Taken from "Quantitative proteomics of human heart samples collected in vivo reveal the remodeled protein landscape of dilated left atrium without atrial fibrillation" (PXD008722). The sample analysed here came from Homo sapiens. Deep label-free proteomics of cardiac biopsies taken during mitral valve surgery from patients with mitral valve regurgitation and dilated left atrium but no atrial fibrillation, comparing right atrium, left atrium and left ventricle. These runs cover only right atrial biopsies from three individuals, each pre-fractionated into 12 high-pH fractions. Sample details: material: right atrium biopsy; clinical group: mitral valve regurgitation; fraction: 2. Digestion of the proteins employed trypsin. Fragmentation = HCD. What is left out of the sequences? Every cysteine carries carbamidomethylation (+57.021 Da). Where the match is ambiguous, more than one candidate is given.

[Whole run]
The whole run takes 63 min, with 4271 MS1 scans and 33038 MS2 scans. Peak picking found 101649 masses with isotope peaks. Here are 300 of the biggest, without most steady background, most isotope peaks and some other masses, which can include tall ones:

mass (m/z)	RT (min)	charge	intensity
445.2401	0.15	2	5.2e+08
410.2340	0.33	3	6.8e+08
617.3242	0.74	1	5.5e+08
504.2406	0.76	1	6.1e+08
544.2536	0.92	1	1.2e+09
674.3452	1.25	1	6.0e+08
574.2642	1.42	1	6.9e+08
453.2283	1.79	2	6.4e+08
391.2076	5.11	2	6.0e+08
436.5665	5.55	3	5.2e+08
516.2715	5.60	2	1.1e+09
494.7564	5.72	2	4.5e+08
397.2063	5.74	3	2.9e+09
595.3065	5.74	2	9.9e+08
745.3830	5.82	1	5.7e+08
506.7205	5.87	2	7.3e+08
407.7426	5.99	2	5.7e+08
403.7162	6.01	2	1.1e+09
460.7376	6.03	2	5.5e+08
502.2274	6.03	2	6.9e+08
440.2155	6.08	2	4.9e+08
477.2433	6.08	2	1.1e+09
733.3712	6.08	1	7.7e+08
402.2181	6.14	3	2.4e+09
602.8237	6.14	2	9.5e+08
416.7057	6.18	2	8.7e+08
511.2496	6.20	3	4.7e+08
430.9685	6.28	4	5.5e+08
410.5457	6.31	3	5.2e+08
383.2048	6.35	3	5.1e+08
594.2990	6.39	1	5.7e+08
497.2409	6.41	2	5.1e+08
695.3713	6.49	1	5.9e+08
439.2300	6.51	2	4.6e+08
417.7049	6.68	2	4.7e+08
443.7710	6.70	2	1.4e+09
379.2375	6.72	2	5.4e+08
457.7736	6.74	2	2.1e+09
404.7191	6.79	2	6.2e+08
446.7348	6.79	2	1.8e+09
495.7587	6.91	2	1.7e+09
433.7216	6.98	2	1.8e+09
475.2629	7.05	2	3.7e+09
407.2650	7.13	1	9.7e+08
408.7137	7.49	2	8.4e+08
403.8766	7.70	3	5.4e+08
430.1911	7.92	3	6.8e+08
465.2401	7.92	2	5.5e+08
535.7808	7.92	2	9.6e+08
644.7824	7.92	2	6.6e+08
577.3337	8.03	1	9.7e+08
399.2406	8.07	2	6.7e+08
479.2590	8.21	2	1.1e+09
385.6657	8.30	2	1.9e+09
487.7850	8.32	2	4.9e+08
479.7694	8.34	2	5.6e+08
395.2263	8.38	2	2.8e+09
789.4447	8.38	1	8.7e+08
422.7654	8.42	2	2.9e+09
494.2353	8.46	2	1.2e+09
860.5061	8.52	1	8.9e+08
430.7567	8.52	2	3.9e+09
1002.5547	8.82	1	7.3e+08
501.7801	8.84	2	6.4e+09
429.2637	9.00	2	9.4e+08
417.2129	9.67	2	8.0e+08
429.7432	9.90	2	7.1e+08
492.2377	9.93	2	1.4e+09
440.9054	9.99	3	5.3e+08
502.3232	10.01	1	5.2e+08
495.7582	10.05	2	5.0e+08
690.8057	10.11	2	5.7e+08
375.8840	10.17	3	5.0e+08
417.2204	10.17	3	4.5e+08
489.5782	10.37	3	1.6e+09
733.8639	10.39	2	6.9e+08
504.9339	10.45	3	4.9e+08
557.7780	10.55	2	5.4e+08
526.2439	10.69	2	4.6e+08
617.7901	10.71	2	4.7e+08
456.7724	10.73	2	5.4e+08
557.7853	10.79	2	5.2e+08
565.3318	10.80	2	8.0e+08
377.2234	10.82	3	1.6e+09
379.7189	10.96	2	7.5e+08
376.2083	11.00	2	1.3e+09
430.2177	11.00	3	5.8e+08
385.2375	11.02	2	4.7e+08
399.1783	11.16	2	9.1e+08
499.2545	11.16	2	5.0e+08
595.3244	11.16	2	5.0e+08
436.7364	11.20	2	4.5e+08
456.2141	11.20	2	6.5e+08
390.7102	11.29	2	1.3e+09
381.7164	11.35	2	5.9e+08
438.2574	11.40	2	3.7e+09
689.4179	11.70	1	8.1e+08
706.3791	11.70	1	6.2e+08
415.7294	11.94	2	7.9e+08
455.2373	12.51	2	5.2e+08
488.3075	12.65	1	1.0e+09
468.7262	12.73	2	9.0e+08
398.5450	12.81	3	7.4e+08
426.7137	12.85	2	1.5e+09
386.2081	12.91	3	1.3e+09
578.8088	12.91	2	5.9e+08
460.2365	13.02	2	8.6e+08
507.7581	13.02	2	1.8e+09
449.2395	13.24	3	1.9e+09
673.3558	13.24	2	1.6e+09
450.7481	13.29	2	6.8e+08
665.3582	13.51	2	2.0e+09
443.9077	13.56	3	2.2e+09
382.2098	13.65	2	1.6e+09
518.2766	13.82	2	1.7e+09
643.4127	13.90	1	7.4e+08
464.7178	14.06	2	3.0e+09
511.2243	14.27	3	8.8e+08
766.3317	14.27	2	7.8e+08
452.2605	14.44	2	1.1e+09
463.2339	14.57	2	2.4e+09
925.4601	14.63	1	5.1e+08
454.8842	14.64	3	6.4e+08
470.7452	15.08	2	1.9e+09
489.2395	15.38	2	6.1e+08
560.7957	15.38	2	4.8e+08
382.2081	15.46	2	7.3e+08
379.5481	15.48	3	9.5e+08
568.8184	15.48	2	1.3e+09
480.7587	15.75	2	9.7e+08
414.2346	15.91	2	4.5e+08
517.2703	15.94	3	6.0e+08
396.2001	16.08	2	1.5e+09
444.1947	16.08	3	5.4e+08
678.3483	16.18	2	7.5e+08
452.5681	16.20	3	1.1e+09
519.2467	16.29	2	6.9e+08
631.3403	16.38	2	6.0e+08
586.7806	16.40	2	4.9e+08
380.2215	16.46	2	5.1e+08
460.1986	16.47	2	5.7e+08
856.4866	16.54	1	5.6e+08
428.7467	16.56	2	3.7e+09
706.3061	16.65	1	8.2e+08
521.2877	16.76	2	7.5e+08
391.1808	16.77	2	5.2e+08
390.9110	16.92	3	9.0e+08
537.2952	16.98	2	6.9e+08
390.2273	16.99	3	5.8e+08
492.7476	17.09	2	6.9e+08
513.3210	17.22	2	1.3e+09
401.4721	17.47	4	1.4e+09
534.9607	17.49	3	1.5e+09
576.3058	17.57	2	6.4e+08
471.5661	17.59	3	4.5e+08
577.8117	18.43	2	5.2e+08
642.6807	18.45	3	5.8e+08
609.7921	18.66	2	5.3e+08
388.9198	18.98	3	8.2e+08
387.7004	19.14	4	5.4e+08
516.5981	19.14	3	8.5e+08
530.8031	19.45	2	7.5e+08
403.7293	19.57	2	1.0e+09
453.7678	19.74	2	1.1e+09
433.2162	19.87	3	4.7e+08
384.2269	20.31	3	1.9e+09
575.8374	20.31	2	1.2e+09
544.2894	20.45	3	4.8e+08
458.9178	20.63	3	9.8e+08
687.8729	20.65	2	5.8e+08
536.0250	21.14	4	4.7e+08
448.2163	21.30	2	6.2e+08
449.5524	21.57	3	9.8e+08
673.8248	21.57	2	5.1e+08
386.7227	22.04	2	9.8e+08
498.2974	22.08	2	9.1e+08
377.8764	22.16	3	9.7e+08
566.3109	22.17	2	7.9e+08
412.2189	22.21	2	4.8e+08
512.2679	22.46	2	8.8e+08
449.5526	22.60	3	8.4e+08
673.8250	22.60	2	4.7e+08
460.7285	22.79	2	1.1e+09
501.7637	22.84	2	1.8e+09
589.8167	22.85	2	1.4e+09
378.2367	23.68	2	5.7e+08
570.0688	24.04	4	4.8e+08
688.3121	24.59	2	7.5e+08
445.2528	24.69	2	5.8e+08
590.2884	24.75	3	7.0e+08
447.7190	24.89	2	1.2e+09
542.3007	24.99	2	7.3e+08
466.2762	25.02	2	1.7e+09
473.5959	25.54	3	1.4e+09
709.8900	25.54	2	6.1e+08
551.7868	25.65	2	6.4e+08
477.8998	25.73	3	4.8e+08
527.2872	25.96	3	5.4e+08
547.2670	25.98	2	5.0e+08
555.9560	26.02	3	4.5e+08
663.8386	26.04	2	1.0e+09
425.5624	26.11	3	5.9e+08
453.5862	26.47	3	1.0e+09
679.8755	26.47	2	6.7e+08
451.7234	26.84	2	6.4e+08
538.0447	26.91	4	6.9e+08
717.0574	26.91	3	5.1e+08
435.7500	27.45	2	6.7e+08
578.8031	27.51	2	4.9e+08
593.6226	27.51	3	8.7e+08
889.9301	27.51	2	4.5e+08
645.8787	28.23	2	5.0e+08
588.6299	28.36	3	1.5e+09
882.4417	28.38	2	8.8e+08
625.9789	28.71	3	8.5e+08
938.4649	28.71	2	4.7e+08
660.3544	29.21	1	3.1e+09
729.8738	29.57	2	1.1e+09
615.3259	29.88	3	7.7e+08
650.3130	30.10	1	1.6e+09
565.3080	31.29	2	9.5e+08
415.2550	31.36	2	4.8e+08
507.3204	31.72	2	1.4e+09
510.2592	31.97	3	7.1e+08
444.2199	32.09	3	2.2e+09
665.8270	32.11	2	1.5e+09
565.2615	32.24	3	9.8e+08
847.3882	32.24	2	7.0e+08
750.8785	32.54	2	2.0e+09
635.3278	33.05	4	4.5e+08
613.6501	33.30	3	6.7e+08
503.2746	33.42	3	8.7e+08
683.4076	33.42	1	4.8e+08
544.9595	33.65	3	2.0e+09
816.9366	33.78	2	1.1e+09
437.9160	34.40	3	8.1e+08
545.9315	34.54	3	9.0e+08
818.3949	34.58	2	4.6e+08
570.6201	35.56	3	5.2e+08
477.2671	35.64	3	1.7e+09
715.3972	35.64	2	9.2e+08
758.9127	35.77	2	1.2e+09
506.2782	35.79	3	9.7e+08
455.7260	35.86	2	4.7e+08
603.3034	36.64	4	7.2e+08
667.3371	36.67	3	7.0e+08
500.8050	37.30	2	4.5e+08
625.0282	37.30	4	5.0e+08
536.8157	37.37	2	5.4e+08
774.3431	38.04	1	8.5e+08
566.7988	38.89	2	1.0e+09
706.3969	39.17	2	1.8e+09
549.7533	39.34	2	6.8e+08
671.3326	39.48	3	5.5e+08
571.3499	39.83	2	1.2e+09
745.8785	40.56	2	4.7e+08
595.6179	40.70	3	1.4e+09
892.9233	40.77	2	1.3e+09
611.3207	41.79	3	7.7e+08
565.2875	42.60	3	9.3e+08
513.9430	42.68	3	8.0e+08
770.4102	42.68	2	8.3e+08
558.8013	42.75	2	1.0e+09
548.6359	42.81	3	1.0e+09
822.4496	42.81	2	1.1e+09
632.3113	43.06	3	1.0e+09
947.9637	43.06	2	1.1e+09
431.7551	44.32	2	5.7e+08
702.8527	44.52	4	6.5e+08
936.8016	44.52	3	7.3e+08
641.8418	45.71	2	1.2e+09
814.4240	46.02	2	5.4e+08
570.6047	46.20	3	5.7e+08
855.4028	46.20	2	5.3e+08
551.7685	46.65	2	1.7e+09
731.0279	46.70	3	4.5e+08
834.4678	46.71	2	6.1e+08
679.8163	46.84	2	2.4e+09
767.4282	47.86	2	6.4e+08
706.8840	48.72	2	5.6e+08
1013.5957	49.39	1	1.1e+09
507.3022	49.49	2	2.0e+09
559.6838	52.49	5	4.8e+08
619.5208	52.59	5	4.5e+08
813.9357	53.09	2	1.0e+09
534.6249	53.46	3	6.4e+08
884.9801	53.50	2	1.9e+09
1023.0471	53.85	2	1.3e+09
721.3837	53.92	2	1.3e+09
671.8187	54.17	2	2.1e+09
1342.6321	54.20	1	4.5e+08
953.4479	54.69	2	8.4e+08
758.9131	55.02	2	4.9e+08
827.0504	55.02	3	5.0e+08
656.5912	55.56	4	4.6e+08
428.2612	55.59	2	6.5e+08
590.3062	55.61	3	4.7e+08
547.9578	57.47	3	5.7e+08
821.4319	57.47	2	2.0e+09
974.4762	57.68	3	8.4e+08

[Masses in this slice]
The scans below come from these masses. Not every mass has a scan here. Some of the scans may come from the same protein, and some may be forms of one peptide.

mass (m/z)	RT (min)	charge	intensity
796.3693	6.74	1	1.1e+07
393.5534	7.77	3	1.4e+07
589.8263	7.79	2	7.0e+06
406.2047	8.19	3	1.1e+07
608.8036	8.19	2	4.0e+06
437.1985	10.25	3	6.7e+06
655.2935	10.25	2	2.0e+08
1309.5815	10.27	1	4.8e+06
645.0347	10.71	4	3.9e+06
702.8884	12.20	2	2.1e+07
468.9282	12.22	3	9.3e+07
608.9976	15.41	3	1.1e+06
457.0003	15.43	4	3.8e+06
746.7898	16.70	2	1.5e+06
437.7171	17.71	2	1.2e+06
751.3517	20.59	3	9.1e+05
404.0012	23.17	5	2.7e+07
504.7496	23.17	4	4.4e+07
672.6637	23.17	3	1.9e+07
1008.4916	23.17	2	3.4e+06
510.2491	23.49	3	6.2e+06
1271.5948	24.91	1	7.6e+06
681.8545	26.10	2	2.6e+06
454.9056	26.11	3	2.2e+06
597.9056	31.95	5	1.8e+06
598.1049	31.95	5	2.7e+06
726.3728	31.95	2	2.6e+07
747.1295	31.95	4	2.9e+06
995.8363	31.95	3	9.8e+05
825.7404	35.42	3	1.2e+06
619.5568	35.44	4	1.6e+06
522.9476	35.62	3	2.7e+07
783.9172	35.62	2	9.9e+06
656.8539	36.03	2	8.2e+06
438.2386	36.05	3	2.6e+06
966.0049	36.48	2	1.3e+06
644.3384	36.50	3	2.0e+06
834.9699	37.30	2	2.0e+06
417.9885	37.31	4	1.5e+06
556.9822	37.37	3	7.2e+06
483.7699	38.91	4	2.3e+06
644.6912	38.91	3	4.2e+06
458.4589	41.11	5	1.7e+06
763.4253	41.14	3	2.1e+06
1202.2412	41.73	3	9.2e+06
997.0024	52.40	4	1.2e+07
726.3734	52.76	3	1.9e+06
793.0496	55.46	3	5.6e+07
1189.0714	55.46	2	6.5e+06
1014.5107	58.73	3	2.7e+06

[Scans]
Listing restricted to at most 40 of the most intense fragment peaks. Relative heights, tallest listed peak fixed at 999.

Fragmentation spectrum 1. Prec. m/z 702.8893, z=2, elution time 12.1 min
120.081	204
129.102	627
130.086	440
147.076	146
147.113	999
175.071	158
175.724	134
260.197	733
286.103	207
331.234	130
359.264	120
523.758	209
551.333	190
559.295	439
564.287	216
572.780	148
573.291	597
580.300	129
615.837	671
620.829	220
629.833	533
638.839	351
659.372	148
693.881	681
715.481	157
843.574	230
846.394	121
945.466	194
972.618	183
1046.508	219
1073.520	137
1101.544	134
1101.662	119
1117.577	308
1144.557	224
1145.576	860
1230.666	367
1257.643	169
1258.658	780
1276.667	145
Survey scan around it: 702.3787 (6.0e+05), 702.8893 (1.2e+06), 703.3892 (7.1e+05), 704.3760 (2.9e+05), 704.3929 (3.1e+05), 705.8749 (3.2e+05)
Rank 1: SSEEEKRVTVIK
Match confidence: 0.99
Close rivals: none
Protein: Isoform 10 of Sorbin and SH3 domain-containing protein 2 (SORBS2, O94875-10) (or a close relative)
Peak annotations:
y1-H2O: 129.102
y1-NH3: 130.086
a2: 147.076
y1: 147.113
b2: 175.071
y2: 260.197
b3-H2O: 286.103
y3: 359.264
b9++: 523.758
y9++: 551.333
b10-H2O++: 564.287
b10++: 573.291
b11-H2O++: 620.829
b11++: 629.833
y11++: 659.372
precursor-H2O++: 693.881
y6: 715.481
y7: 843.574
b7: 846.394
b8: 945.466
y8: 972.618
b9: 1046.508
y9: 1101.662
a10: 1117.577
b10: 1145.576
a11: 1230.666
b11: 1258.658

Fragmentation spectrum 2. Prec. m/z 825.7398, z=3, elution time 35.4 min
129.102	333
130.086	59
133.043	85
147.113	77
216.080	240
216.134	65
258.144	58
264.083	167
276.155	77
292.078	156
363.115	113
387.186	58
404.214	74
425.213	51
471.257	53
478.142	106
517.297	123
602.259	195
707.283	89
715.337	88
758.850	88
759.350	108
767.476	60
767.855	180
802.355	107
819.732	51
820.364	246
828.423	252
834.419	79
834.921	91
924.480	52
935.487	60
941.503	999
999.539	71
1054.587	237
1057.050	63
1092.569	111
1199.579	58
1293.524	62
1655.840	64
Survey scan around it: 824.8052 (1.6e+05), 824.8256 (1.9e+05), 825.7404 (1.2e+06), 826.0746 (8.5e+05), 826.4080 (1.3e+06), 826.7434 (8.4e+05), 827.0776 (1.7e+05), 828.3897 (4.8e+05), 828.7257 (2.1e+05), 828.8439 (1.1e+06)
Rank 1: CMADKTLPECSKLPNNVLQEK
Match confidence: 0.99
Close rivals: none
Protein: Afamin (AFM, P43652)
Peak annotations:
y1-H2O: 129.102
y1-NH3: 130.086
a1: 133.043
y1: 147.113
internal-SK: 216.134
y2-H2O: 258.144
a2: 264.083
y2: 276.155
b2: 292.078
b3: 363.115
y3-NH3: 387.186
y3: 404.214
internal-PNNV: 425.213
y8++: 471.257
b4: 478.142
y4: 517.297
internal-PECSK: 602.259
b6: 707.283
b13-H2O++: 758.850
b13-H2O++ 13C: 759.350
b13++: 767.855
b7-H2O: 802.355
precursor-H2O+++: 819.732
b7: 820.364
y14++: 828.423
y8-NH3: 924.480
y16++: 935.487
y8: 941.503
y17++: 999.539
y9: 1054.587
y18++: 1057.050
y19++: 1092.569
b11: 1293.524
y14: 1655.840

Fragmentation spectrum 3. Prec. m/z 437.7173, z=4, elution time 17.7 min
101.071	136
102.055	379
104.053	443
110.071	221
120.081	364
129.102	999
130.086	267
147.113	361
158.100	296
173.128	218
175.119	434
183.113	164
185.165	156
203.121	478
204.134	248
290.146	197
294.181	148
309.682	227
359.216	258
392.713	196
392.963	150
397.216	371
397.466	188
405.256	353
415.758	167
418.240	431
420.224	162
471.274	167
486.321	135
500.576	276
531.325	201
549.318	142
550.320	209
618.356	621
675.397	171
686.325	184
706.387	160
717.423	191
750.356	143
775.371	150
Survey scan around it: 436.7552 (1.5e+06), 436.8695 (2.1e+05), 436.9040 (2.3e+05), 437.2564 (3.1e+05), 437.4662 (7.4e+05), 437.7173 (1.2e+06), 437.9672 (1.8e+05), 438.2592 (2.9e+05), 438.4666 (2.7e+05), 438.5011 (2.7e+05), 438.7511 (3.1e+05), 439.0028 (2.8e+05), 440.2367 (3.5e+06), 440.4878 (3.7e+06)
Rank 1: MVQQECKHFQNLGK with an M+1 precursor
Match confidence: 0.60
Close rivals: none
Protein: Afamin (AFM, P43652), if the peptide is right
Peak annotations:
immonium Q: 101.071
immonium E: 102.055
immonium M: 104.053
immonium H: 110.071
immonium F: 120.081
y1-H2O: 129.102
y1-NH3: 130.086
y1: 147.113
a2: 203.121
y2: 204.134
y11-NH3++: 686.325
y6: 706.387
y12-NH3++: 750.356

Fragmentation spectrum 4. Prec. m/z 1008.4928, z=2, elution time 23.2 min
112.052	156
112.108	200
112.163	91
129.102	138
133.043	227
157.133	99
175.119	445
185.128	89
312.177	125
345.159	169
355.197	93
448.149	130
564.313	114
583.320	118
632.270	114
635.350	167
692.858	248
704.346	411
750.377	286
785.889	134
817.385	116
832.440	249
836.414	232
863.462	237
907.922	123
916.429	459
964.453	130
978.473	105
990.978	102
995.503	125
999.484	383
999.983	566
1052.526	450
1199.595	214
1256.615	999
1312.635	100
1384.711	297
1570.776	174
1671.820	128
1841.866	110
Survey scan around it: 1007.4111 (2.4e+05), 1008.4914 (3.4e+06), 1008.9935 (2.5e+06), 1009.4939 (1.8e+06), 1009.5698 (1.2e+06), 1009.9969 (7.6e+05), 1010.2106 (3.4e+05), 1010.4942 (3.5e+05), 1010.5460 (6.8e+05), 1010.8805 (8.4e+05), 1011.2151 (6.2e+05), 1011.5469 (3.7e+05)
Rank 1: ALCTGEKGFGYKGSTFHR
Match confidence: 0.99
Close rivals: none
Protein: Peptidyl-prolyl cis-trans isomerase F, mitochondrial (PPIF, P30405)
Peak annotations:
immonium C(cam): 133.043
a2: 157.133
y1: 175.119
b2: 185.128
y2: 312.177
b3: 345.159
internal-CTGE: 448.149
b6: 632.270
y12++: 692.858
y6: 704.346
y14++: 785.889
b8: 817.385
y7: 832.440
y15++: 836.414
y16-NH3++: 907.922
y16++: 916.429
b9: 964.453
y8-NH3: 978.473
y8: 995.503
precursor-H2O++: 999.484
precursor-NH3++: 999.983
y9: 1052.526
y10: 1199.595
y11: 1256.615
b12: 1312.635
y12: 1384.711
y14: 1570.776
y15: 1671.820
b17: 1841.866

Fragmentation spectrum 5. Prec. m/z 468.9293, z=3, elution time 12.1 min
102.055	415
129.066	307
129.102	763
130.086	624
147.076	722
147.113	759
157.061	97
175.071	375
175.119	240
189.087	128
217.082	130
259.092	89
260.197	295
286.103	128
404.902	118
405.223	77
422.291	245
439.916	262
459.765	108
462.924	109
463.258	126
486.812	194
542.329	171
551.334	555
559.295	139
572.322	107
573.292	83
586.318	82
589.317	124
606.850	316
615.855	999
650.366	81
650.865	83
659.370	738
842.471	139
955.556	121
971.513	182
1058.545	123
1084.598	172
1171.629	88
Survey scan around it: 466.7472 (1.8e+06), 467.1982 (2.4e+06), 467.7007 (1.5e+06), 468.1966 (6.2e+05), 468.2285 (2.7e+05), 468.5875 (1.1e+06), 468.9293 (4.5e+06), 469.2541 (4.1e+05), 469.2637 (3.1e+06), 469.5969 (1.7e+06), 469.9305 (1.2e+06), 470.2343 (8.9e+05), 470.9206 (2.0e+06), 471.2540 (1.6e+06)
Same neutral mass as scan 1, in a different charge state and at about the same time. Shared peaks include that scan's b2, b10++, y1, y2, y9++ and y11++.
Rank 1: SSEEEKRVTVIK
Match confidence: 0.99
Close rivals: none
Protein: Isoform 10 of Sorbin and SH3 domain-containing protein 2 (SORBS2, O94875-10) (or a close relative)
Peak annotations:
immonium E: 102.055
y1-H2O: 129.102
y1-NH3: 130.086
a2: 147.076
y1: 147.113
b2-H2O: 157.061
b2: 175.071
internal-SE-CO: 189.087
internal-SE: 217.082
internal-EE: 259.092
y2: 260.197
b3-H2O: 286.103
y7++: 422.291
y11+++: 439.916
precursor-H2O+++: 462.924
precursor-H2O+++ 13C: 463.258
y8++: 486.812
y9-H2O++: 542.329
y9++: 551.334
b10++: 573.292
y10-H2O++: 606.850
y10++: 615.855
y11-H2O++: 650.366
y11-H2O++ 13C: 650.865
y11++: 659.370

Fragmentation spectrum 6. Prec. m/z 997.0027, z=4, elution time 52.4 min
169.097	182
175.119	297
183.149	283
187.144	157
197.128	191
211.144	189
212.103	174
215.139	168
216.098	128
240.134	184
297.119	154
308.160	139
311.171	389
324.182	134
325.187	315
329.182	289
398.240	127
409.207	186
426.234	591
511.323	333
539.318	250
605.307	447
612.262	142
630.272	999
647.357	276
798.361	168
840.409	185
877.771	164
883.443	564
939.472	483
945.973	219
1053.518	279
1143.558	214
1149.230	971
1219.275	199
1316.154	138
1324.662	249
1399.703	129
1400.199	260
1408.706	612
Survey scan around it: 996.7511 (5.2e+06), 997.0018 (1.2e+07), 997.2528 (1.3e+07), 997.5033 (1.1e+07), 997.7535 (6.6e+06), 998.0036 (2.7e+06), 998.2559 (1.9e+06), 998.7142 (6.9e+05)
Rank 1: ITNPLPAASSTDPAPFANINTPVLQEDYRQDSQTRR with an M+1 precursor
Match confidence: 0.90
Close rivals: none
Protein: Isoform 10 of Sorbin and SH3 domain-containing protein 2 (SORBS2, O94875-10)
Peak annotations:
internal-PA: 169.097
y1: 175.119
internal-PL-CO: 183.149
a2: 187.144
b2-H2O: 197.128
internal-PL: 211.144
internal-NP: 212.103
b2: 215.139
internal-TN: 216.098
internal-PAA: 240.134
b3-H2O: 311.171
y5++: 324.182
internal-NPL: 325.187
b3: 329.182
a4: 398.240
b4-NH3: 409.207
b4: 426.234
a5: 511.323
b5: 539.318
y9++: 605.307
y5: 647.357
y22+++: 883.443
y24+++: 939.472
y15++: 945.973
y17++: 1053.518
y31+++: 1149.230
y33+++: 1219.275
y22-NH3++: 1316.154
y22++: 1324.662
y24-H2O++: 1399.703
y24-NH3++: 1400.199
y24++: 1408.706

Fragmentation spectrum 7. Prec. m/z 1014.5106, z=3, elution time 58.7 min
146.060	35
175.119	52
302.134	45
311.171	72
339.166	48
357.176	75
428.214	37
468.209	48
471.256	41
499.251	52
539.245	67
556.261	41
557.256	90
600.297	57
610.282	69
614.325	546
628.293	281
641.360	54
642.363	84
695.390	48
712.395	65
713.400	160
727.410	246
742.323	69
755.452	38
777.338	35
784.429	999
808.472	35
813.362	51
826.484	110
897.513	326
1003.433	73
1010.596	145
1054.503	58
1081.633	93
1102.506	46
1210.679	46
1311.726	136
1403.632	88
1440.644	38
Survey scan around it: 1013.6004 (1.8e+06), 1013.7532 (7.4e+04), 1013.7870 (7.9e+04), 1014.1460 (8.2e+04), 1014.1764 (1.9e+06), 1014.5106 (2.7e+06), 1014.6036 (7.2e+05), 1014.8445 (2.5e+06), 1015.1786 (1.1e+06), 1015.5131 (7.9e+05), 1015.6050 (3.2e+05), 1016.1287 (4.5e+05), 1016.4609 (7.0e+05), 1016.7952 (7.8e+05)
Rank 1: unassigned

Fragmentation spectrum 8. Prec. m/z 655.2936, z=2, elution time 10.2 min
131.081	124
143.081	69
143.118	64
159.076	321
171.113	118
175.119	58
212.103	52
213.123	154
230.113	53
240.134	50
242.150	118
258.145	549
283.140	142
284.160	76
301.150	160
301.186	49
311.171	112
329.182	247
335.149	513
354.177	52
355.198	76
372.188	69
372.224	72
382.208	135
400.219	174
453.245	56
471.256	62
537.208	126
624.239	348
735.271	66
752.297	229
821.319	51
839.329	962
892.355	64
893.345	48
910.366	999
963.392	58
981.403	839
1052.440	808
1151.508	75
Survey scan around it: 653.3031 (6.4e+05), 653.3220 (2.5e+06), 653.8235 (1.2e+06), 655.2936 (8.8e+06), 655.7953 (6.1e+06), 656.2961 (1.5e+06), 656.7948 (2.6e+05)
Rank 1: SAVAAASQSSDCR
Match confidence: 0.99
Close rivals: none
Protein: Isoform 10 of Sorbin and SH3 domain-containing protein 2 (SORBS2, O94875-10)
Peak annotations:
a2: 131.081
internal-AA: 143.081
internal-AV-CO: 143.118
b2: 159.076
internal-AV: 171.113
y1: 175.119
internal-AAS-H2O: 212.103
internal-AAS: 230.113
b3-H2O: 240.134
internal-AVA: 242.150
b3: 258.145
internal-AAAS: 301.150
a4: 301.186
b4-H2O: 311.171
b4: 329.182
y2: 335.149
a5: 372.224
b5-H2O: 382.208
b5: 400.219
b6-H2O: 453.245
b6: 471.256
y4: 537.208
y5: 624.239
y6-NH3: 735.271
y6: 752.297
y7-H2O: 821.319
y7: 839.329
y8-H2O: 892.355
y8-NH3: 893.345
y8: 910.366
y9-H2O: 963.392
y9: 981.403
y10: 1052.440
y11: 1151.508

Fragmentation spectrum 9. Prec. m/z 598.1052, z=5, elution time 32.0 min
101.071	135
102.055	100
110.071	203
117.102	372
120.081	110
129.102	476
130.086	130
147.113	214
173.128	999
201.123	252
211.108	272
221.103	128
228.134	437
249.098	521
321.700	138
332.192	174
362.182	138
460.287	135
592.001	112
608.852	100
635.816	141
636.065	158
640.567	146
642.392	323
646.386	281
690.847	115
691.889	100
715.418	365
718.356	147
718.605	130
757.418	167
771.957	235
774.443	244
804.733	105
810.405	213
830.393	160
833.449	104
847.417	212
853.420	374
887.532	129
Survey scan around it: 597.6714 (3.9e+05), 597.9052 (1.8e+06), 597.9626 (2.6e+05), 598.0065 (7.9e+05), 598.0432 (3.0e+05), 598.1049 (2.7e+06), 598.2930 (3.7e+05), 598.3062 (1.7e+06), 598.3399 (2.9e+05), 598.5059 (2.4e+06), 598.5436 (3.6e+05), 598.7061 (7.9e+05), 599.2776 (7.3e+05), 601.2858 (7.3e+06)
Rank 1: VQSIEGDNCKIETEHGTSILQSVKGQK with an M+1 precursor
Match confidence: 0.90
Close rivals: none
Protein: Protein FAM185A (FAM185A, Q8N0U4)
Peak annotations:
immonium Q: 101.071
immonium E: 102.055
immonium H: 110.071
y1-H2O: 129.102
y1-NH3: 130.086
y1: 147.113
b2-NH3: 211.108
b2: 228.134
y3: 332.192
y4: 460.287
y6: 646.386
y13++: 691.889
y7-NH3: 757.418
y7: 774.443
y22+++: 810.405
y23+++: 853.420
y8: 887.532

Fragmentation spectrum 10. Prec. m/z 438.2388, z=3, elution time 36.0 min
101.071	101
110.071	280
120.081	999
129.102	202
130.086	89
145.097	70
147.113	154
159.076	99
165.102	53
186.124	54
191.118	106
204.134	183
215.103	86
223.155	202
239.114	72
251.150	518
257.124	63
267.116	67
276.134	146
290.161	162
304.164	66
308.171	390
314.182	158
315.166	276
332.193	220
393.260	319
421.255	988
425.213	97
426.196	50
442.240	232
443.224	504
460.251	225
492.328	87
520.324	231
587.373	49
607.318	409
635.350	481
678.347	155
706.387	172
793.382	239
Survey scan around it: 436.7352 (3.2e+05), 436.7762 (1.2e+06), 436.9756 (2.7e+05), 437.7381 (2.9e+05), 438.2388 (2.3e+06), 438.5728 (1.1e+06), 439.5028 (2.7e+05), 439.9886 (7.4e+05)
Rank 1: HLGIVDAFQQGK
Match confidence: 0.99
Close rivals: none
Protein: Serpin B9 (SERPINB9, P50453)
Peak annotations:
immonium Q: 101.071
immonium H: 110.071
immonium F: 120.081
y1-H2O: 129.102
y1-NH3: 130.086
y1: 147.113
y2-H2O: 186.124
y2: 204.134
internal-VD: 215.103
a2: 223.155
b2: 251.150
internal-QQ: 257.124
internal-FQ: 276.134
b3-H2O: 290.161
y5++: 304.164
b3: 308.171
y3-H2O: 314.182
y3-NH3: 315.166
y3: 332.193
a4: 393.260
b4: 421.255
y4-H2O: 442.240
y4-NH3: 443.224
y4: 460.251
a5: 492.328
b5: 520.324
y5: 607.318
b6: 635.350
b7: 706.387
y7: 793.382

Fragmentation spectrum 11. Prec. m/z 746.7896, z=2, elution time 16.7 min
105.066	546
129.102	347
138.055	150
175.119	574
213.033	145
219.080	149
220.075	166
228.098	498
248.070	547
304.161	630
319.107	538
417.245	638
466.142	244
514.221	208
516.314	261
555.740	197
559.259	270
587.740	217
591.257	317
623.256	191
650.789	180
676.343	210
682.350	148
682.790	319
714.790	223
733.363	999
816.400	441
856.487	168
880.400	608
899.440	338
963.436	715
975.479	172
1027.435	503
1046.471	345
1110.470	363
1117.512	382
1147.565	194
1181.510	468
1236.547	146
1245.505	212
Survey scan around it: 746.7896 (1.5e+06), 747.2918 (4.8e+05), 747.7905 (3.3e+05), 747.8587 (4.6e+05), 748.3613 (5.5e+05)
Rank 1: SCAM(ox)M(diox)MGCVIER
Match confidence: 0.50
Close rivals: SCAM(ox)MM(diox)GCVIER, 0.40
Protein: Large ribosomal subunit protein mL39 (MRPL39, Q9NYK5)
Peak annotations for the leading candidate:
y1: 175.119
internal-AM(ox): 219.080
a2: 220.075
b2: 248.070
y2: 304.161
b3: 319.107
y3: 417.245
b4: 466.142
y8++: 514.221
y4: 516.314
y9-CH4SO++: 555.740
y9++: 587.740
y10-CH4SO++: 591.257
y10++: 623.256
y5: 676.343
precursor-CH4SO++: 714.790
y6: 733.363
y8: 1027.435
y9-CH4SO: 1110.470
y10-CH4SO: 1181.510
y10: 1245.505

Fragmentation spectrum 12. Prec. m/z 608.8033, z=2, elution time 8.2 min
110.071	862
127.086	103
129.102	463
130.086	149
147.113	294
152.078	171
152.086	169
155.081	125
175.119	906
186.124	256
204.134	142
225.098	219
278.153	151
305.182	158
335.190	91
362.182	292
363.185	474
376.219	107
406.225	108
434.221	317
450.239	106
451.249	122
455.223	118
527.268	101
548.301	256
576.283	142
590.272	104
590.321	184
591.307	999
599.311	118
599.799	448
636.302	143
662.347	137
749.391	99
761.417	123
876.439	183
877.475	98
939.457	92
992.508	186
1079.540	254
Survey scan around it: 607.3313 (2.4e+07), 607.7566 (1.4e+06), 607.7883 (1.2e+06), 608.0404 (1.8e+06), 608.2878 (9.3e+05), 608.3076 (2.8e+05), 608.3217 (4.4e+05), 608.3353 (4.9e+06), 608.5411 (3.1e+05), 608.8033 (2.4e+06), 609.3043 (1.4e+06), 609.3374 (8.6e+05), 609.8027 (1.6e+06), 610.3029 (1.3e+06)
Rank 1: HSDKIGETAMK
Match confidence: 0.99
Close rivals: none
Protein: Exocyst complex component 6B (EXOC6B, Q9Y2D4) (or a close relative)
Peak annotations:
immonium H: 110.071
y1-H2O: 129.102
y1-NH3: 130.086
y1: 147.113
b2: 225.098
y2: 278.153
y4: 450.239
precursor-H2O++: 599.799
y6: 636.302
y7: 749.391
y8: 877.475
b9: 939.457
y9: 992.508
y10: 1079.540

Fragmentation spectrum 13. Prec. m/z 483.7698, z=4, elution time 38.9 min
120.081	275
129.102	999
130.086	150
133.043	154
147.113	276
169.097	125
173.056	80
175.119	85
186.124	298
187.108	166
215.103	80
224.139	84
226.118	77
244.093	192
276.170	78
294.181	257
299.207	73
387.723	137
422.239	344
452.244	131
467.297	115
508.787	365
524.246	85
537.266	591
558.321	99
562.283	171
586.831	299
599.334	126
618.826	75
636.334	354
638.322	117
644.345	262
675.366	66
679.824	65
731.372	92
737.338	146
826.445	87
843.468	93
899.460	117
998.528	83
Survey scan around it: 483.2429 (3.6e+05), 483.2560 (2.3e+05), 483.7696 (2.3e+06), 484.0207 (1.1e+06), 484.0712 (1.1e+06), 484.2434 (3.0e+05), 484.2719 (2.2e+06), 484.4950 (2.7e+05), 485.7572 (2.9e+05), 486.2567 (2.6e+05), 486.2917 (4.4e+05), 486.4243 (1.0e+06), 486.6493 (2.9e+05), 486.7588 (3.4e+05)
Rank 1: IGKPAPDFKATAVVDGAFK
Match confidence: 0.99
Close rivals: none
Protein: Peroxiredoxin-2 (PRDX2, P32119)
Peak annotations:
immonium F: 120.081
y1-H2O: 129.102
y1-NH3: 130.086
y1: 147.113
internal-DGA: 244.093
y2-H2O: 276.170
y2: 294.181
b3: 299.207
y4: 422.239
b5: 467.297
y5: 537.266
b12++: 599.334
y6: 636.334
b8: 826.445

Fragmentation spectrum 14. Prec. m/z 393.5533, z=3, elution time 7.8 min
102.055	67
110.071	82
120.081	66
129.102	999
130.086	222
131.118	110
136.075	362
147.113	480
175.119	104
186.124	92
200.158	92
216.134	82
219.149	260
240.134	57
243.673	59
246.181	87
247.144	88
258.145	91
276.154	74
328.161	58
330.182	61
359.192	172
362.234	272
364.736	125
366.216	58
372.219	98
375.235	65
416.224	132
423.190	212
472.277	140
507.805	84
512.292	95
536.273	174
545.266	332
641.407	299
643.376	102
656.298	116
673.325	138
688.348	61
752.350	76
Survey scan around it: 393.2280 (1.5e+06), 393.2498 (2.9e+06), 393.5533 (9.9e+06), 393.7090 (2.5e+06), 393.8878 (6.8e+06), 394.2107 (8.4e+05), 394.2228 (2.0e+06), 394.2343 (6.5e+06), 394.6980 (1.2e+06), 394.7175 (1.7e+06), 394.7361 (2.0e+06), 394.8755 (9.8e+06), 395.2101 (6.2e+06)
Rank 1: GKKLSEIM(ox)EK
Match confidence: 0.99
Close rivals: none
Protein: Adenylate kinase isoenzyme 1 (AK1, P00568)
Peak annotations:
immonium E: 102.055
y1-H2O: 129.102
y1-NH3: 130.086
y1: 147.113
b2: 186.124
y2-H2O: 258.145
y2: 276.154
y3-CH4SO: 359.192
precursor-CH4SO+++: 372.219
y3: 423.190
y4-CH4SO: 472.277
y4: 536.273
b6: 643.376
y6-CH4SO: 688.348
y6: 752.350

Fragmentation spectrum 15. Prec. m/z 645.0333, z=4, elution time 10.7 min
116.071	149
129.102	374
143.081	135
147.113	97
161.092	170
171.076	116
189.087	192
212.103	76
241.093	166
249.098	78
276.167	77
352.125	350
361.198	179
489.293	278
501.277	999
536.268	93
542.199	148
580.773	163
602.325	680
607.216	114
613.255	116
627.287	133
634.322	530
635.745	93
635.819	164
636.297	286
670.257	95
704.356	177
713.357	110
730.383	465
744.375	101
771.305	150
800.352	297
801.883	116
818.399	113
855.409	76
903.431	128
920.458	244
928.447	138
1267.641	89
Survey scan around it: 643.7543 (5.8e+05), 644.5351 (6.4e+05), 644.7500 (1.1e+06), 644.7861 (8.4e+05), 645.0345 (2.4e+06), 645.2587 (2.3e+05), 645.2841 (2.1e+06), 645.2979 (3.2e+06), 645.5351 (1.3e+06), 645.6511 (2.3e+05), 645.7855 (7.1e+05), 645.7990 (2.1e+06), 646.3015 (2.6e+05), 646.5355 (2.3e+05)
Rank 1: STSSETDCNDNVPSHKNPASSQSK
Match confidence: 0.90
Close rivals: none
Protein: GRB2-associated-binding protein 1 (GAB1, Q13480)
Peak annotations:
y1-H2O: 129.102
y1: 147.113
a2: 161.092
b2-H2O: 171.076
b2: 189.087
y5: 536.268
y12++: 634.322
y7: 704.356
y8: 818.399
y16++: 855.409
y12: 1267.641

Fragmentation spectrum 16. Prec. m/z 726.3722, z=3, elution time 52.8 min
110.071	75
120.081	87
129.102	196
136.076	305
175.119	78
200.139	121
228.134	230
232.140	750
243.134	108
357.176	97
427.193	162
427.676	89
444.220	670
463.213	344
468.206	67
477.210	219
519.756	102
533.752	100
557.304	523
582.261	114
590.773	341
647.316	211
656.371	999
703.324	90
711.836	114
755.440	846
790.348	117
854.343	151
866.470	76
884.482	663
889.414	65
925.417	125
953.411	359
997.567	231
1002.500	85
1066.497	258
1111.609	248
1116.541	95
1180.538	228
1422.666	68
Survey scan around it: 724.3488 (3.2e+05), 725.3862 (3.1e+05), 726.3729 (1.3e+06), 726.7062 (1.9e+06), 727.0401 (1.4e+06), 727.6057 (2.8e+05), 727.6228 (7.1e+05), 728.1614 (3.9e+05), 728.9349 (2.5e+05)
Rank 1: YGTM(ox)RDNVLNLEVVLPDGR
Match confidence: 0.99
Close rivals: none
Protein: Probable D-lactate dehydrogenase, mitochondrial (LDHD, Q86WU2)
Peak annotations:
immonium Y: 136.076
y1: 175.119
internal-LN-CO: 200.139
internal-LN: 228.134
y2: 232.140
internal-LE: 243.134
internal-NLE: 357.176
y4-NH3: 427.193
b7++: 427.676
y4: 444.220
b8-H2O++: 468.206
b8++: 477.210
b9++: 533.752
y5: 557.304
b10-NH3++: 582.261
b10++: 590.773
b11++: 647.316
y6: 656.371
b12-NH3++: 703.324
b12++: 711.836
y7: 755.440
b7-CH4SO: 790.348
b7: 854.343
y8-H2O: 866.470
y8: 884.482
b8-CH4SO: 889.414
a8: 925.417
b8: 953.411
y9: 997.567
b9-CH4SO: 1002.500
b9: 1066.497
y10: 1111.609
b10-CH4SO: 1116.541
b10: 1180.538
b12: 1422.666

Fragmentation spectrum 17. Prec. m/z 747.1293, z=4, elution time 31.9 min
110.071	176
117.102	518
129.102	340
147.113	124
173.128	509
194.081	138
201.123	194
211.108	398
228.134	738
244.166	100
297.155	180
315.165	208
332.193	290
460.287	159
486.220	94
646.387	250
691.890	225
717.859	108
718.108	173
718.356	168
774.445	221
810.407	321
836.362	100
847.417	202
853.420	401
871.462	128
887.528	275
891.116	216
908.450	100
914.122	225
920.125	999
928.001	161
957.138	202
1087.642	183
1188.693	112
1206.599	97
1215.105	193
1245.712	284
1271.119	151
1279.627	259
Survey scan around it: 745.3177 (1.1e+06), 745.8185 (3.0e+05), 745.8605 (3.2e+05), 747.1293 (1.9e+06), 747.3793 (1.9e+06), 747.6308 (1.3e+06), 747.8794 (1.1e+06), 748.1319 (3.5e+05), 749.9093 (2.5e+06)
Rank 1: VQSIEGDNCKIETEHGTSILQSVKGQK
Match confidence: 0.99
Close rivals: none
Protein: Protein FAM185A (FAM185A, Q8N0U4)
Peak annotations:
immonium H: 110.071
y1-H2O: 129.102
y1: 147.113
internal-SI-CO: 173.128
internal-SI: 201.123
b2-NH3: 211.108
b2: 228.134
b3-H2O: 297.155
b3: 315.165
y3: 332.193
y4: 460.287
y6: 646.387
y13++: 691.890
y7: 774.445
y22+++: 810.407
y23+++: 853.420
y16++: 871.462
y8: 887.528
y24+++: 891.116
y25+++: 920.125
y17++: 928.001
y10: 1087.642
y11: 1188.693
y22-NH3++: 1206.599
y22++: 1215.105
y12: 1245.712
y23-NH3++: 1271.119
y23++: 1279.627

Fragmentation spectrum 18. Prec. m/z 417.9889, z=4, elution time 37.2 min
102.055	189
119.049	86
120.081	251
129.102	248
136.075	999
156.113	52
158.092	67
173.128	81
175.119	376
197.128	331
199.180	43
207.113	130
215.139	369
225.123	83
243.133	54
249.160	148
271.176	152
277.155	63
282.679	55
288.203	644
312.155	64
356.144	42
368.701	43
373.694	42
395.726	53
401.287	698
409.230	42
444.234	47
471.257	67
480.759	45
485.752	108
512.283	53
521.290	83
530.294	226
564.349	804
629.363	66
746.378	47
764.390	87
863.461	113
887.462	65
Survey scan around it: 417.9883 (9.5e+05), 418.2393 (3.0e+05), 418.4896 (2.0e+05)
Rank 1: ELSFKKGDTVYILR
Match confidence: 0.90
Close rivals: none
Protein: Isoform 10 of Sorbin and SH3 domain-containing protein 2 (SORBS2, O94875-10) (or a close relative)
Peak annotations:
a1: 102.055
immonium F: 120.081
immonium Y: 136.075
y1-NH3: 158.092
y1: 175.119
a2: 215.139
b2-H2O: 225.123
b2: 243.133
internal-YI-CO: 249.160
y2-NH3: 271.176
internal-YI: 277.155
y4++: 282.679
y2: 288.203
b3-H2O: 312.155
b7++: 395.726
y3: 401.287
b8-H2O++: 444.234
y4: 564.349
b8-H2O: 887.462

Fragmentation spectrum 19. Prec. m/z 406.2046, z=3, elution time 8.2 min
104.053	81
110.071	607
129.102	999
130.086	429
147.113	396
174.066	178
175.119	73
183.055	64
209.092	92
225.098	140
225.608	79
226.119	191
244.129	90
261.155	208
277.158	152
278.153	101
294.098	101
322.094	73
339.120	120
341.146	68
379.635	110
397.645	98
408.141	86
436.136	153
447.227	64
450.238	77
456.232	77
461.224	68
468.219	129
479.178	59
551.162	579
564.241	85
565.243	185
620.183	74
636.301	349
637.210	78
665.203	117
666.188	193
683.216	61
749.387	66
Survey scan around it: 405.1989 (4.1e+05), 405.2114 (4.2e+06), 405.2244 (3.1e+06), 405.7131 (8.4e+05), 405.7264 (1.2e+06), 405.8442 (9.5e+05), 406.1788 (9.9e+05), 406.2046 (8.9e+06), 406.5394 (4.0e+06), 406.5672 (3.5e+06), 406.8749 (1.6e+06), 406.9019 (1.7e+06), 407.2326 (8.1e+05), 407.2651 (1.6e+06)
Same neutral mass as scan 12, at another charge and at about the same time. Shared peaks include that scan's b2, y1, y2, y4, y6 and y7.
Rank 1: HSDKIGETAMK
Match confidence: 0.99
Close rivals: none
Protein: Exocyst complex component 6B (EXOC6B, Q9Y2D4) (or a close relative)
Peak annotations:
immonium M: 104.053
immonium H: 110.071
y1-H2O: 129.102
y1-NH3: 130.086
y1: 147.113
b2: 225.098
b4-H2O++: 225.608
y2: 278.153
y4: 450.238
b9-H2O++: 461.224
b4: 468.219
y6: 636.301
y7: 749.387

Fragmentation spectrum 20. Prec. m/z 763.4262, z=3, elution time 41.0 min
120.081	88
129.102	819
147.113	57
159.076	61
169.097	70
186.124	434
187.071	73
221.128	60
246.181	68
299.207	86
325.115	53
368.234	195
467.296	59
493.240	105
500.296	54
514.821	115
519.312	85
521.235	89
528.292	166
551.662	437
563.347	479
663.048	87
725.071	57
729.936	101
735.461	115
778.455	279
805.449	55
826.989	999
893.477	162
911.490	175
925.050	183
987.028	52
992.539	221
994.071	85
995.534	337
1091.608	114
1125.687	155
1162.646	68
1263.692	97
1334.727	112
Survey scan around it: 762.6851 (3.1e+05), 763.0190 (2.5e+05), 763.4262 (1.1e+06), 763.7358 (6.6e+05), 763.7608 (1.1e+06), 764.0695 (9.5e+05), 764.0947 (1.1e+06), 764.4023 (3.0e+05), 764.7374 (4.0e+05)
Compared with scan 13, this peptide measures about 356.21 Da heavier. Shared peaks include scan 13's b3, b5 and y1. Moved by the same mass: scan 13's y5 to 893.477 (y8 here), y6 to 992.539 (y9 here).
Rank 1: IGKPAPDFKATAVVDGAFKEVK
Match confidence: 0.99
Close rivals: none
Protein: Peroxiredoxin-2 (PRDX2, P32119)
Peak annotations:
immonium F: 120.081
y1-H2O: 129.102
y1: 147.113
y2: 246.181
b3: 299.207
b5: 467.296
y15++: 805.449
y8: 893.477
y17++: 911.490
y19-NH3++: 987.028
y9: 992.539
y19++: 995.534
y10: 1091.608
y11: 1162.646
y12: 1263.692
y13: 1334.727

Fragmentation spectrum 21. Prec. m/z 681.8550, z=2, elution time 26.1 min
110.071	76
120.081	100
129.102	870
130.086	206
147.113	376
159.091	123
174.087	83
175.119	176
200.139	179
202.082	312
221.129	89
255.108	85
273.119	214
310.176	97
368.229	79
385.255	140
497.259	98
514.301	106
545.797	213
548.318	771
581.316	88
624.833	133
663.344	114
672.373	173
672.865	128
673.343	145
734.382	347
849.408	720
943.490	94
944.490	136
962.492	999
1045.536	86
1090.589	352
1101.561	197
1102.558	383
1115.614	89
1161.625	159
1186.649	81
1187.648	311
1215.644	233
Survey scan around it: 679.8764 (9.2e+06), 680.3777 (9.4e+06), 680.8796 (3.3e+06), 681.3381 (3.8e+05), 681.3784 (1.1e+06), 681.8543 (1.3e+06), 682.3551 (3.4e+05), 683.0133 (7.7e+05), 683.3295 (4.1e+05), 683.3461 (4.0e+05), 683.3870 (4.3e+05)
Rank 1: NSAKLDADYPLR
Match confidence: 0.99
Close rivals: none
Protein: Density-regulated protein (DENR, O43583)
Peak annotations:
a2: 174.087
y1: 175.119
internal-AK: 200.139
b2: 202.082
b3-H2O: 255.108
b3: 273.119
y3-NH3: 368.229
y3: 385.255
b5: 514.301
y9++: 545.797
y4: 548.318
y10++: 581.316
y11++: 624.833
y5: 663.344
precursor-NH3++: 673.343
y6: 734.382
y7: 849.408
y8-H2O: 944.490
y8: 962.492
y9: 1090.589
y10: 1161.625

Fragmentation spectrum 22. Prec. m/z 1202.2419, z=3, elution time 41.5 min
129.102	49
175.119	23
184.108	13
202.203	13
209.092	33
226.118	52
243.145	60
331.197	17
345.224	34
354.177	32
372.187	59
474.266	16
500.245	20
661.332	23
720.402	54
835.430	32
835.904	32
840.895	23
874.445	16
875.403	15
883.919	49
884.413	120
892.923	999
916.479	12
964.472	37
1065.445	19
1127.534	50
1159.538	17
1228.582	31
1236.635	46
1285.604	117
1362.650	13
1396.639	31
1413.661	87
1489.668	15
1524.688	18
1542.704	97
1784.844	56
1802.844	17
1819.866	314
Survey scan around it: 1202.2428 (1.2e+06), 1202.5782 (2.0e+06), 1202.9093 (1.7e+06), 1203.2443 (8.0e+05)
Rank 1: not identified

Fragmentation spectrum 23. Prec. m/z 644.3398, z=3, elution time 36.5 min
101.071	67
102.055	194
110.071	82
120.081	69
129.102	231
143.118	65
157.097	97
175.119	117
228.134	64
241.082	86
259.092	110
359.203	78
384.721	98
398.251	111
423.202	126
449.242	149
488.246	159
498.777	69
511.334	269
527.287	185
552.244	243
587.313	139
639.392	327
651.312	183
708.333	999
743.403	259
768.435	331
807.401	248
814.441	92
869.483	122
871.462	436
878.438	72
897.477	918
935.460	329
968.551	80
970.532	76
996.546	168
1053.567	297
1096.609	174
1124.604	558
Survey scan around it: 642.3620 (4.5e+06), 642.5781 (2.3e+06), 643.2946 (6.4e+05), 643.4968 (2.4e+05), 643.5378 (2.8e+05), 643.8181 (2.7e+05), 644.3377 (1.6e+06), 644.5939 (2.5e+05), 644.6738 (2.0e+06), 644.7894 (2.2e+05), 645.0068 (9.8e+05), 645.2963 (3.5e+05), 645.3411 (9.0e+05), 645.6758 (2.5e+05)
Rank 1: RQLLQEEVGAVGVETM(ox)R
Match confidence: 0.99
Close rivals: none
Protein: Probable D-lactate dehydrogenase, mitochondrial (LDHD, Q86WU2)
Peak annotations:
immonium Q: 101.071
immonium E: 102.055
internal-VG-CO: 129.102
internal-VG: 157.097
y1: 175.119
internal-VGA: 228.134
internal-EE-H2O: 241.082
internal-EE: 259.092
y3-CH4SO: 359.203
b6++: 384.721
b3: 398.251
y3: 423.202
b7++: 449.242
y4-CH4SO: 488.246
b8++: 498.777
b4: 511.334
b9++: 527.287
y4: 552.244
y5-CH4SO: 587.313
b5: 639.392
y5: 651.312
y6: 708.333
y7-CH4SO: 743.403
b6: 768.435
y7: 807.401
y8-CH4SO: 814.441
a7: 869.483
y9-CH4SO: 871.462
y8: 878.438
b7: 897.477
y9: 935.460
a8: 968.551
y10-CH4SO: 970.532
b8: 996.546
b9: 1053.567
a10: 1096.609
b10: 1124.604

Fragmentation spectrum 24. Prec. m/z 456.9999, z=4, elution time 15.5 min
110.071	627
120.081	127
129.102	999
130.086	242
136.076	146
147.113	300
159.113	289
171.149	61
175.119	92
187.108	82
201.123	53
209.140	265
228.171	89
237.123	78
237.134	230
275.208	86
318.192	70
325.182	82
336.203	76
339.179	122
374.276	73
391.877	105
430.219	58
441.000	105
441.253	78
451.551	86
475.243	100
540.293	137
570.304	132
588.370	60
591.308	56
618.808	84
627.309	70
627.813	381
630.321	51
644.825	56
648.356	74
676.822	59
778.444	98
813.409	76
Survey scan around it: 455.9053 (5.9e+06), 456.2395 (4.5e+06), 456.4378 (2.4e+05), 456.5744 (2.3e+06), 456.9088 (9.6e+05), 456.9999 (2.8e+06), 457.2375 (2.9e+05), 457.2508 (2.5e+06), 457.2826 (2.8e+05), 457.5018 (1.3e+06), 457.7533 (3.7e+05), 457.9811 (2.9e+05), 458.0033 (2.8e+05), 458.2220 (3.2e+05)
Rank 1: HVVFGHVKEGM(ox)DVVKK
Match confidence: 0.99
Close rivals: none
Protein: Peptidyl-prolyl cis-trans isomerase F, mitochondrial (PPIF, P30405)
Peak annotations:
immonium H: 110.071
immonium F: 120.081
y1-H2O: 129.102
y1-NH3: 130.086
y1: 147.113
a2: 209.140
internal-VK: 228.171
b2: 237.134
y2: 275.208
b3-H2O: 318.192
b3: 336.203
b6++: 339.179
y3: 374.276
precursor-CH4SO++++: 441.000
precursor-CH4SO++++ 13C: 441.253
b12+++: 451.551
b5: 540.293
y5: 588.370
b12++: 676.822

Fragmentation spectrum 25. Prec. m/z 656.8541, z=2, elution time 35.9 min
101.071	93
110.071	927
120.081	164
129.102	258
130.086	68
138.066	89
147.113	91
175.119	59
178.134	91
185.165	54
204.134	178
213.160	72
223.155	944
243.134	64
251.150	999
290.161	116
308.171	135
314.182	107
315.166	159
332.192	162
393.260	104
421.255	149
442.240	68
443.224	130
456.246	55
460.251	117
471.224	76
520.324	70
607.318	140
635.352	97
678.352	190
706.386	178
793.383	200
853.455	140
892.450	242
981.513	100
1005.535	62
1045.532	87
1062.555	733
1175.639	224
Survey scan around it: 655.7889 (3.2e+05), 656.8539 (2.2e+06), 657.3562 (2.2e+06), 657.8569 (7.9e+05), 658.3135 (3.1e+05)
The same neutral mass as scan 10, in a different charge state and at about the same time. The peaks in common include scan 10's b6, b7, y1, y2, y3, y4, y5 and y7.
Rank 1: HLGIVDAFQQGK
Match confidence: 0.99
Close rivals: none
Protein: Serpin B9 (SERPINB9, P50453)
Peak annotations:
immonium Q: 101.071
immonium H: 110.071
immonium F: 120.081
y1-H2O: 129.102
y1-NH3: 130.086
y1: 147.113
internal-IV-CO: 185.165
y2: 204.134
internal-IV: 213.160
a2: 223.155
b2: 251.150
b3-H2O: 290.161
b3: 308.171
y3-H2O: 314.182
y3-NH3: 315.166
y3: 332.192
a4: 393.260
b4: 421.255
y4-H2O: 442.240
y4-NH3: 443.224
y4: 460.251
b5: 520.324
y5: 607.318
b6: 635.352
y6: 678.352
b7: 706.386
y7: 793.383
b8: 853.455
y8: 892.450
b9: 981.513
y9: 1005.535
y10-NH3: 1045.532
y10: 1062.555
y11: 1175.639

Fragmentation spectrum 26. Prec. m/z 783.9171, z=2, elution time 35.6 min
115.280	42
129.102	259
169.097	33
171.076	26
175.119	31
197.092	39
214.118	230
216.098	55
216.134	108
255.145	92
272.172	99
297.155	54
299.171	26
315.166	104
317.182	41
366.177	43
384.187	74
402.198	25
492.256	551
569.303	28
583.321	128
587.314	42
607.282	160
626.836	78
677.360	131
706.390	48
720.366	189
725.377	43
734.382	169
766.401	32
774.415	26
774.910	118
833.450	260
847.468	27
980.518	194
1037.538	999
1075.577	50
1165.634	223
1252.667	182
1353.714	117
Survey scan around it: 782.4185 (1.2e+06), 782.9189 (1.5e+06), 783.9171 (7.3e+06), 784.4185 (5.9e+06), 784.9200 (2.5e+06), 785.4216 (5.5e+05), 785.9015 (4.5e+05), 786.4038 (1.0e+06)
Rank 1: VNTSKGFLIDGYPR
Match confidence: 0.99
Close rivals: none
Protein: Adenylate kinase isoenzyme 1 (AK1, P00568)
Peak annotations:
y1: 175.119
b2-NH3: 197.092
b2: 214.118
internal-NT: 216.098
internal-SK: 216.134
y2-NH3: 255.145
y2: 272.172
b3-H2O: 297.155
internal-TSK-H2O: 299.171
b3: 315.166
internal-TSK: 317.182
b4-H2O: 384.187
b4: 402.198
y4: 492.256
b6-H2O: 569.303
y10++: 583.321
b6: 587.314
y5: 607.282
y11++: 626.836
y12++: 677.360
a7: 706.390
y6: 720.366
y13-H2O++: 725.377
b7: 734.382
precursor-H2O++: 774.910
y7: 833.450
b8: 847.468
y8: 980.518
y9: 1037.538
b10: 1075.577
y10: 1165.634
y11: 1252.667
y12: 1353.714

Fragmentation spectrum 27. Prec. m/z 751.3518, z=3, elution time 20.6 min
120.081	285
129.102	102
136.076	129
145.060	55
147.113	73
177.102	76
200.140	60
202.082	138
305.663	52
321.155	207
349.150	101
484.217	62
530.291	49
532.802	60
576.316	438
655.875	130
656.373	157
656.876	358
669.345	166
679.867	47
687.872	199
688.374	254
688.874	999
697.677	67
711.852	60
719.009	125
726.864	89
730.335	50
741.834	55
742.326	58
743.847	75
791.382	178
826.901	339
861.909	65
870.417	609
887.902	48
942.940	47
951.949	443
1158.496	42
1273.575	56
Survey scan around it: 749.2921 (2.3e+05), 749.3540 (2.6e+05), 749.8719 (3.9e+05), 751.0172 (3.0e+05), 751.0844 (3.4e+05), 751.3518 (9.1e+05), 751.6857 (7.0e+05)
Rank 1: SGGFYSAEDADSPPERGQRPK with an M+1 precursor
Match confidence: 0.99
Close rivals: none
Protein: Spermatogenesis-associated protein 20 (SPATA20, Q8TB22)
Peak annotations:
immonium F: 120.081
y1-H2O: 129.102
immonium Y: 136.076
b2: 145.060
y1: 147.113
b3: 202.082
a4: 321.155
b4: 349.150
y9++: 532.802
y10++: 576.316
y12++: 669.345
y13++: 726.864
y14++: 791.382
y15++: 826.901
y16-NH3++: 861.909
y16++: 870.417
y17-H2O++: 942.940
y17++: 951.949

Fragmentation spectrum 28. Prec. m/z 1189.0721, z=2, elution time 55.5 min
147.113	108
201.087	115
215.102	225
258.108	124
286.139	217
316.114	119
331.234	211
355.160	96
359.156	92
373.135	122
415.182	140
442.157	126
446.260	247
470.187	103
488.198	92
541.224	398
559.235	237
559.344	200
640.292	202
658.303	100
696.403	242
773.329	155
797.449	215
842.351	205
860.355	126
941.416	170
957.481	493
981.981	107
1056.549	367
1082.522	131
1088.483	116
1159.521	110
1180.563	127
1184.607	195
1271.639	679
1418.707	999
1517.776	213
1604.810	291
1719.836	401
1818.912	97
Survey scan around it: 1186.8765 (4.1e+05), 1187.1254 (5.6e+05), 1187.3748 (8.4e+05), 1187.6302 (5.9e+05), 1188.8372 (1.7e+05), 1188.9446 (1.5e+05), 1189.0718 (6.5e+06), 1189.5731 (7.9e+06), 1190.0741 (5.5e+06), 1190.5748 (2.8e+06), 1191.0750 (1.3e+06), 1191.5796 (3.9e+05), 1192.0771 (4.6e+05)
Rank 1: VN(deam)AEGSVDSVFSQVCTHLDALK
Match confidence: 0.95
Close rivals: none
Protein: Adenylate kinase isoenzyme 1 (AK1, P00568)
Peak annotations:
y1: 147.113
internal-AE: 201.087
b2: 215.102
internal-AEG: 258.108
b3: 286.139
internal-N(deam)AE: 316.114
y3: 331.234
internal-GSVD: 359.156
internal-N(deam)AEG: 373.135
b4: 415.182
y4: 446.260
b6-H2O: 541.224
b6: 559.235
y5: 559.344
b7-H2O: 640.292
b7: 658.303
y6: 696.403
b8: 773.329
y7: 797.449
b9-H2O: 842.351
b9: 860.355
b10-H2O: 941.416
y8: 957.481
y18++: 981.981
y9: 1056.549
b11-H2O: 1088.483
precursor-NH3++: 1180.563
y10: 1184.607
y11: 1271.639
y12: 1418.707
y13: 1517.776
y14: 1604.810
y15: 1719.836
y16: 1818.912

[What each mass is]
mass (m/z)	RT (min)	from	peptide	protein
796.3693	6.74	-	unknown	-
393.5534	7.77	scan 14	GKKLSEIM(ox)EK	AK1
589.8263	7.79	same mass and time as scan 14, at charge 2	GKKLSEIM(ox)EK	AK1
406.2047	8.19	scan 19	HSDKIGETAMK	EXOC6B (or a close relative)
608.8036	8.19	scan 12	HSDKIGETAMK	EXOC6B (or a close relative)
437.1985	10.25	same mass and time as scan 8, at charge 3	SAVAAASQSSDCR	SORBS2
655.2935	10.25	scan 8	SAVAAASQSSDCR	SORBS2
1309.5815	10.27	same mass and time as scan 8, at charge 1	SAVAAASQSSDCR	SORBS2
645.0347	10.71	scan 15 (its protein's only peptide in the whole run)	STSSETDCNDNVPSHKNPASSQSK	GAB1 (rests on one peptide)
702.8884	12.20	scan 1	SSEEEKRVTVIK	SORBS2 (or a close relative)
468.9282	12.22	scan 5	SSEEEKRVTVIK	SORBS2 (or a close relative)
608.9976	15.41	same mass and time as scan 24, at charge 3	HVVFGHVKEGM(ox)DVVKK	PPIF
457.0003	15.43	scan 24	HVVFGHVKEGM(ox)DVVKK	PPIF
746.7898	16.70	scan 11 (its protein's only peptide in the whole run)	SCAM(ox)M(diox)MGCVIER (site uncertain)	MRPL39 (rests on one peptide)
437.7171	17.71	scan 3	MVQQECKHFQNLGK with an M+1 precursor (uncertain)	AFM, if the peptide is right
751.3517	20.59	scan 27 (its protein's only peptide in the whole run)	SGGFYSAEDADSPPERGQRPK with an M+1 precursor	SPATA20 (rests on one peptide)
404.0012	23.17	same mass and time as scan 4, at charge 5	ALCTGEKGFGYKGSTFHR	PPIF
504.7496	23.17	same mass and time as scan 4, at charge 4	ALCTGEKGFGYKGSTFHR	PPIF
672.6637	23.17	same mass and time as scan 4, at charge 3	ALCTGEKGFGYKGSTFHR	PPIF
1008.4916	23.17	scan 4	ALCTGEKGFGYKGSTFHR	PPIF
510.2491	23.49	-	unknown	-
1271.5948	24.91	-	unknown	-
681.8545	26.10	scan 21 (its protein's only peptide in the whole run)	NSAKLDADYPLR	DENR (rests on one peptide)
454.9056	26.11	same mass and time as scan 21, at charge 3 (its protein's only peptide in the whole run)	NSAKLDADYPLR	DENR (rests on one peptide)
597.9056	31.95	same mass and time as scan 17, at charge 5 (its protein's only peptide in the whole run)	VQSIEGDNCKIETEHGTSILQSVKGQK	FAM185A (rests on one peptide)
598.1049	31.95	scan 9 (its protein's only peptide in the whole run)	VQSIEGDNCKIETEHGTSILQSVKGQK with an M+1 precursor	FAM185A (rests on one peptide)
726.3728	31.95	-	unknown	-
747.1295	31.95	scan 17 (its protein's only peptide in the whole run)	VQSIEGDNCKIETEHGTSILQSVKGQK	FAM185A (rests on one peptide)
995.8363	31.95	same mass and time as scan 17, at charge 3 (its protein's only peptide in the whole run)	VQSIEGDNCKIETEHGTSILQSVKGQK	FAM185A (rests on one peptide)
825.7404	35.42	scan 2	CMADKTLPECSKLPNNVLQEK	AFM
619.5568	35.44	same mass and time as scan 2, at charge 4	CMADKTLPECSKLPNNVLQEK	AFM
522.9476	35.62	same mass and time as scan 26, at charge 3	VNTSKGFLIDGYPR	AK1
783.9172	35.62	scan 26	VNTSKGFLIDGYPR	AK1
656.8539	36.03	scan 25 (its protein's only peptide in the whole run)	HLGIVDAFQQGK	SERPINB9 (rests on one peptide)
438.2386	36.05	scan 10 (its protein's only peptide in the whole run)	HLGIVDAFQQGK	SERPINB9 (rests on one peptide)
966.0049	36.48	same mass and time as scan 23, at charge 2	RQLLQEEVGAVGVETM(ox)R	LDHD
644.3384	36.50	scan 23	RQLLQEEVGAVGVETM(ox)R	LDHD
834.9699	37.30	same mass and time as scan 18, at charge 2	ELSFKKGDTVYILR	SORBS2 (or a close relative)
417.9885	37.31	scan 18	ELSFKKGDTVYILR	SORBS2 (or a close relative)
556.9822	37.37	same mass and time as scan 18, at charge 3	ELSFKKGDTVYILR	SORBS2 (or a close relative)
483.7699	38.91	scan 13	IGKPAPDFKATAVVDGAFK	PRDX2
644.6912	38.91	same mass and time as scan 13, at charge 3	IGKPAPDFKATAVVDGAFK	PRDX2
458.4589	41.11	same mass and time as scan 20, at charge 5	IGKPAPDFKATAVVDGAFKEVK	PRDX2
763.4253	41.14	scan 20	IGKPAPDFKATAVVDGAFKEVK	PRDX2
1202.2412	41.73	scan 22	unknown	-
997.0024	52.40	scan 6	ITNPLPAASSTDPAPFANINTPVLQEDYRQDSQTRR with an M+1 precursor	SORBS2
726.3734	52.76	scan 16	YGTM(ox)RDNVLNLEVVLPDGR	LDHD
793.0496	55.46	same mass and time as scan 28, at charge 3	VN(deam)AEGSVDSVFSQVCTHLDALK	AK1
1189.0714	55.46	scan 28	VN(deam)AEGSVDSVFSQVCTHLDALK	AK1
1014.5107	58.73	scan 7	unknown	-

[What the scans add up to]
- Scans 1, 5, 6, 8 and 18: 4 peptides of Isoform 10 of Sorbin and SH3 domain-containing protein 2 (SORBS2, O94875-10). These scans cover residues 27-62, 151-163, 236-247 and 605-618 of its 824 residues. 2 of the peptides could also come from a close relative.
- Scans 4 and 24: 2 peptides of Peptidyl-prolyl cis-trans isomerase F, mitochondrial (PPIF, P30405). These scans cover residues 80-97 and 168-183 of its 207 residues.
- Scans 13 and 20: 2 peptides of Peroxiredoxin-2 (PRDX2, P32119). These scans cover residues 8-29 of its 198 residues.
- Scans 14, 26 and 28: 3 peptides of Adenylate kinase isoenzyme 1 (AK1, P00568). These scans cover residues 54-63, 84-97 and 173-194 of its 194 residues.
- Scans 16 and 23: 2 peptides of Probable D-lactate dehydrogenase, mitochondrial (LDHD, Q86WU2). These scans cover residues 180-198 and 473-489 of its 507 residues.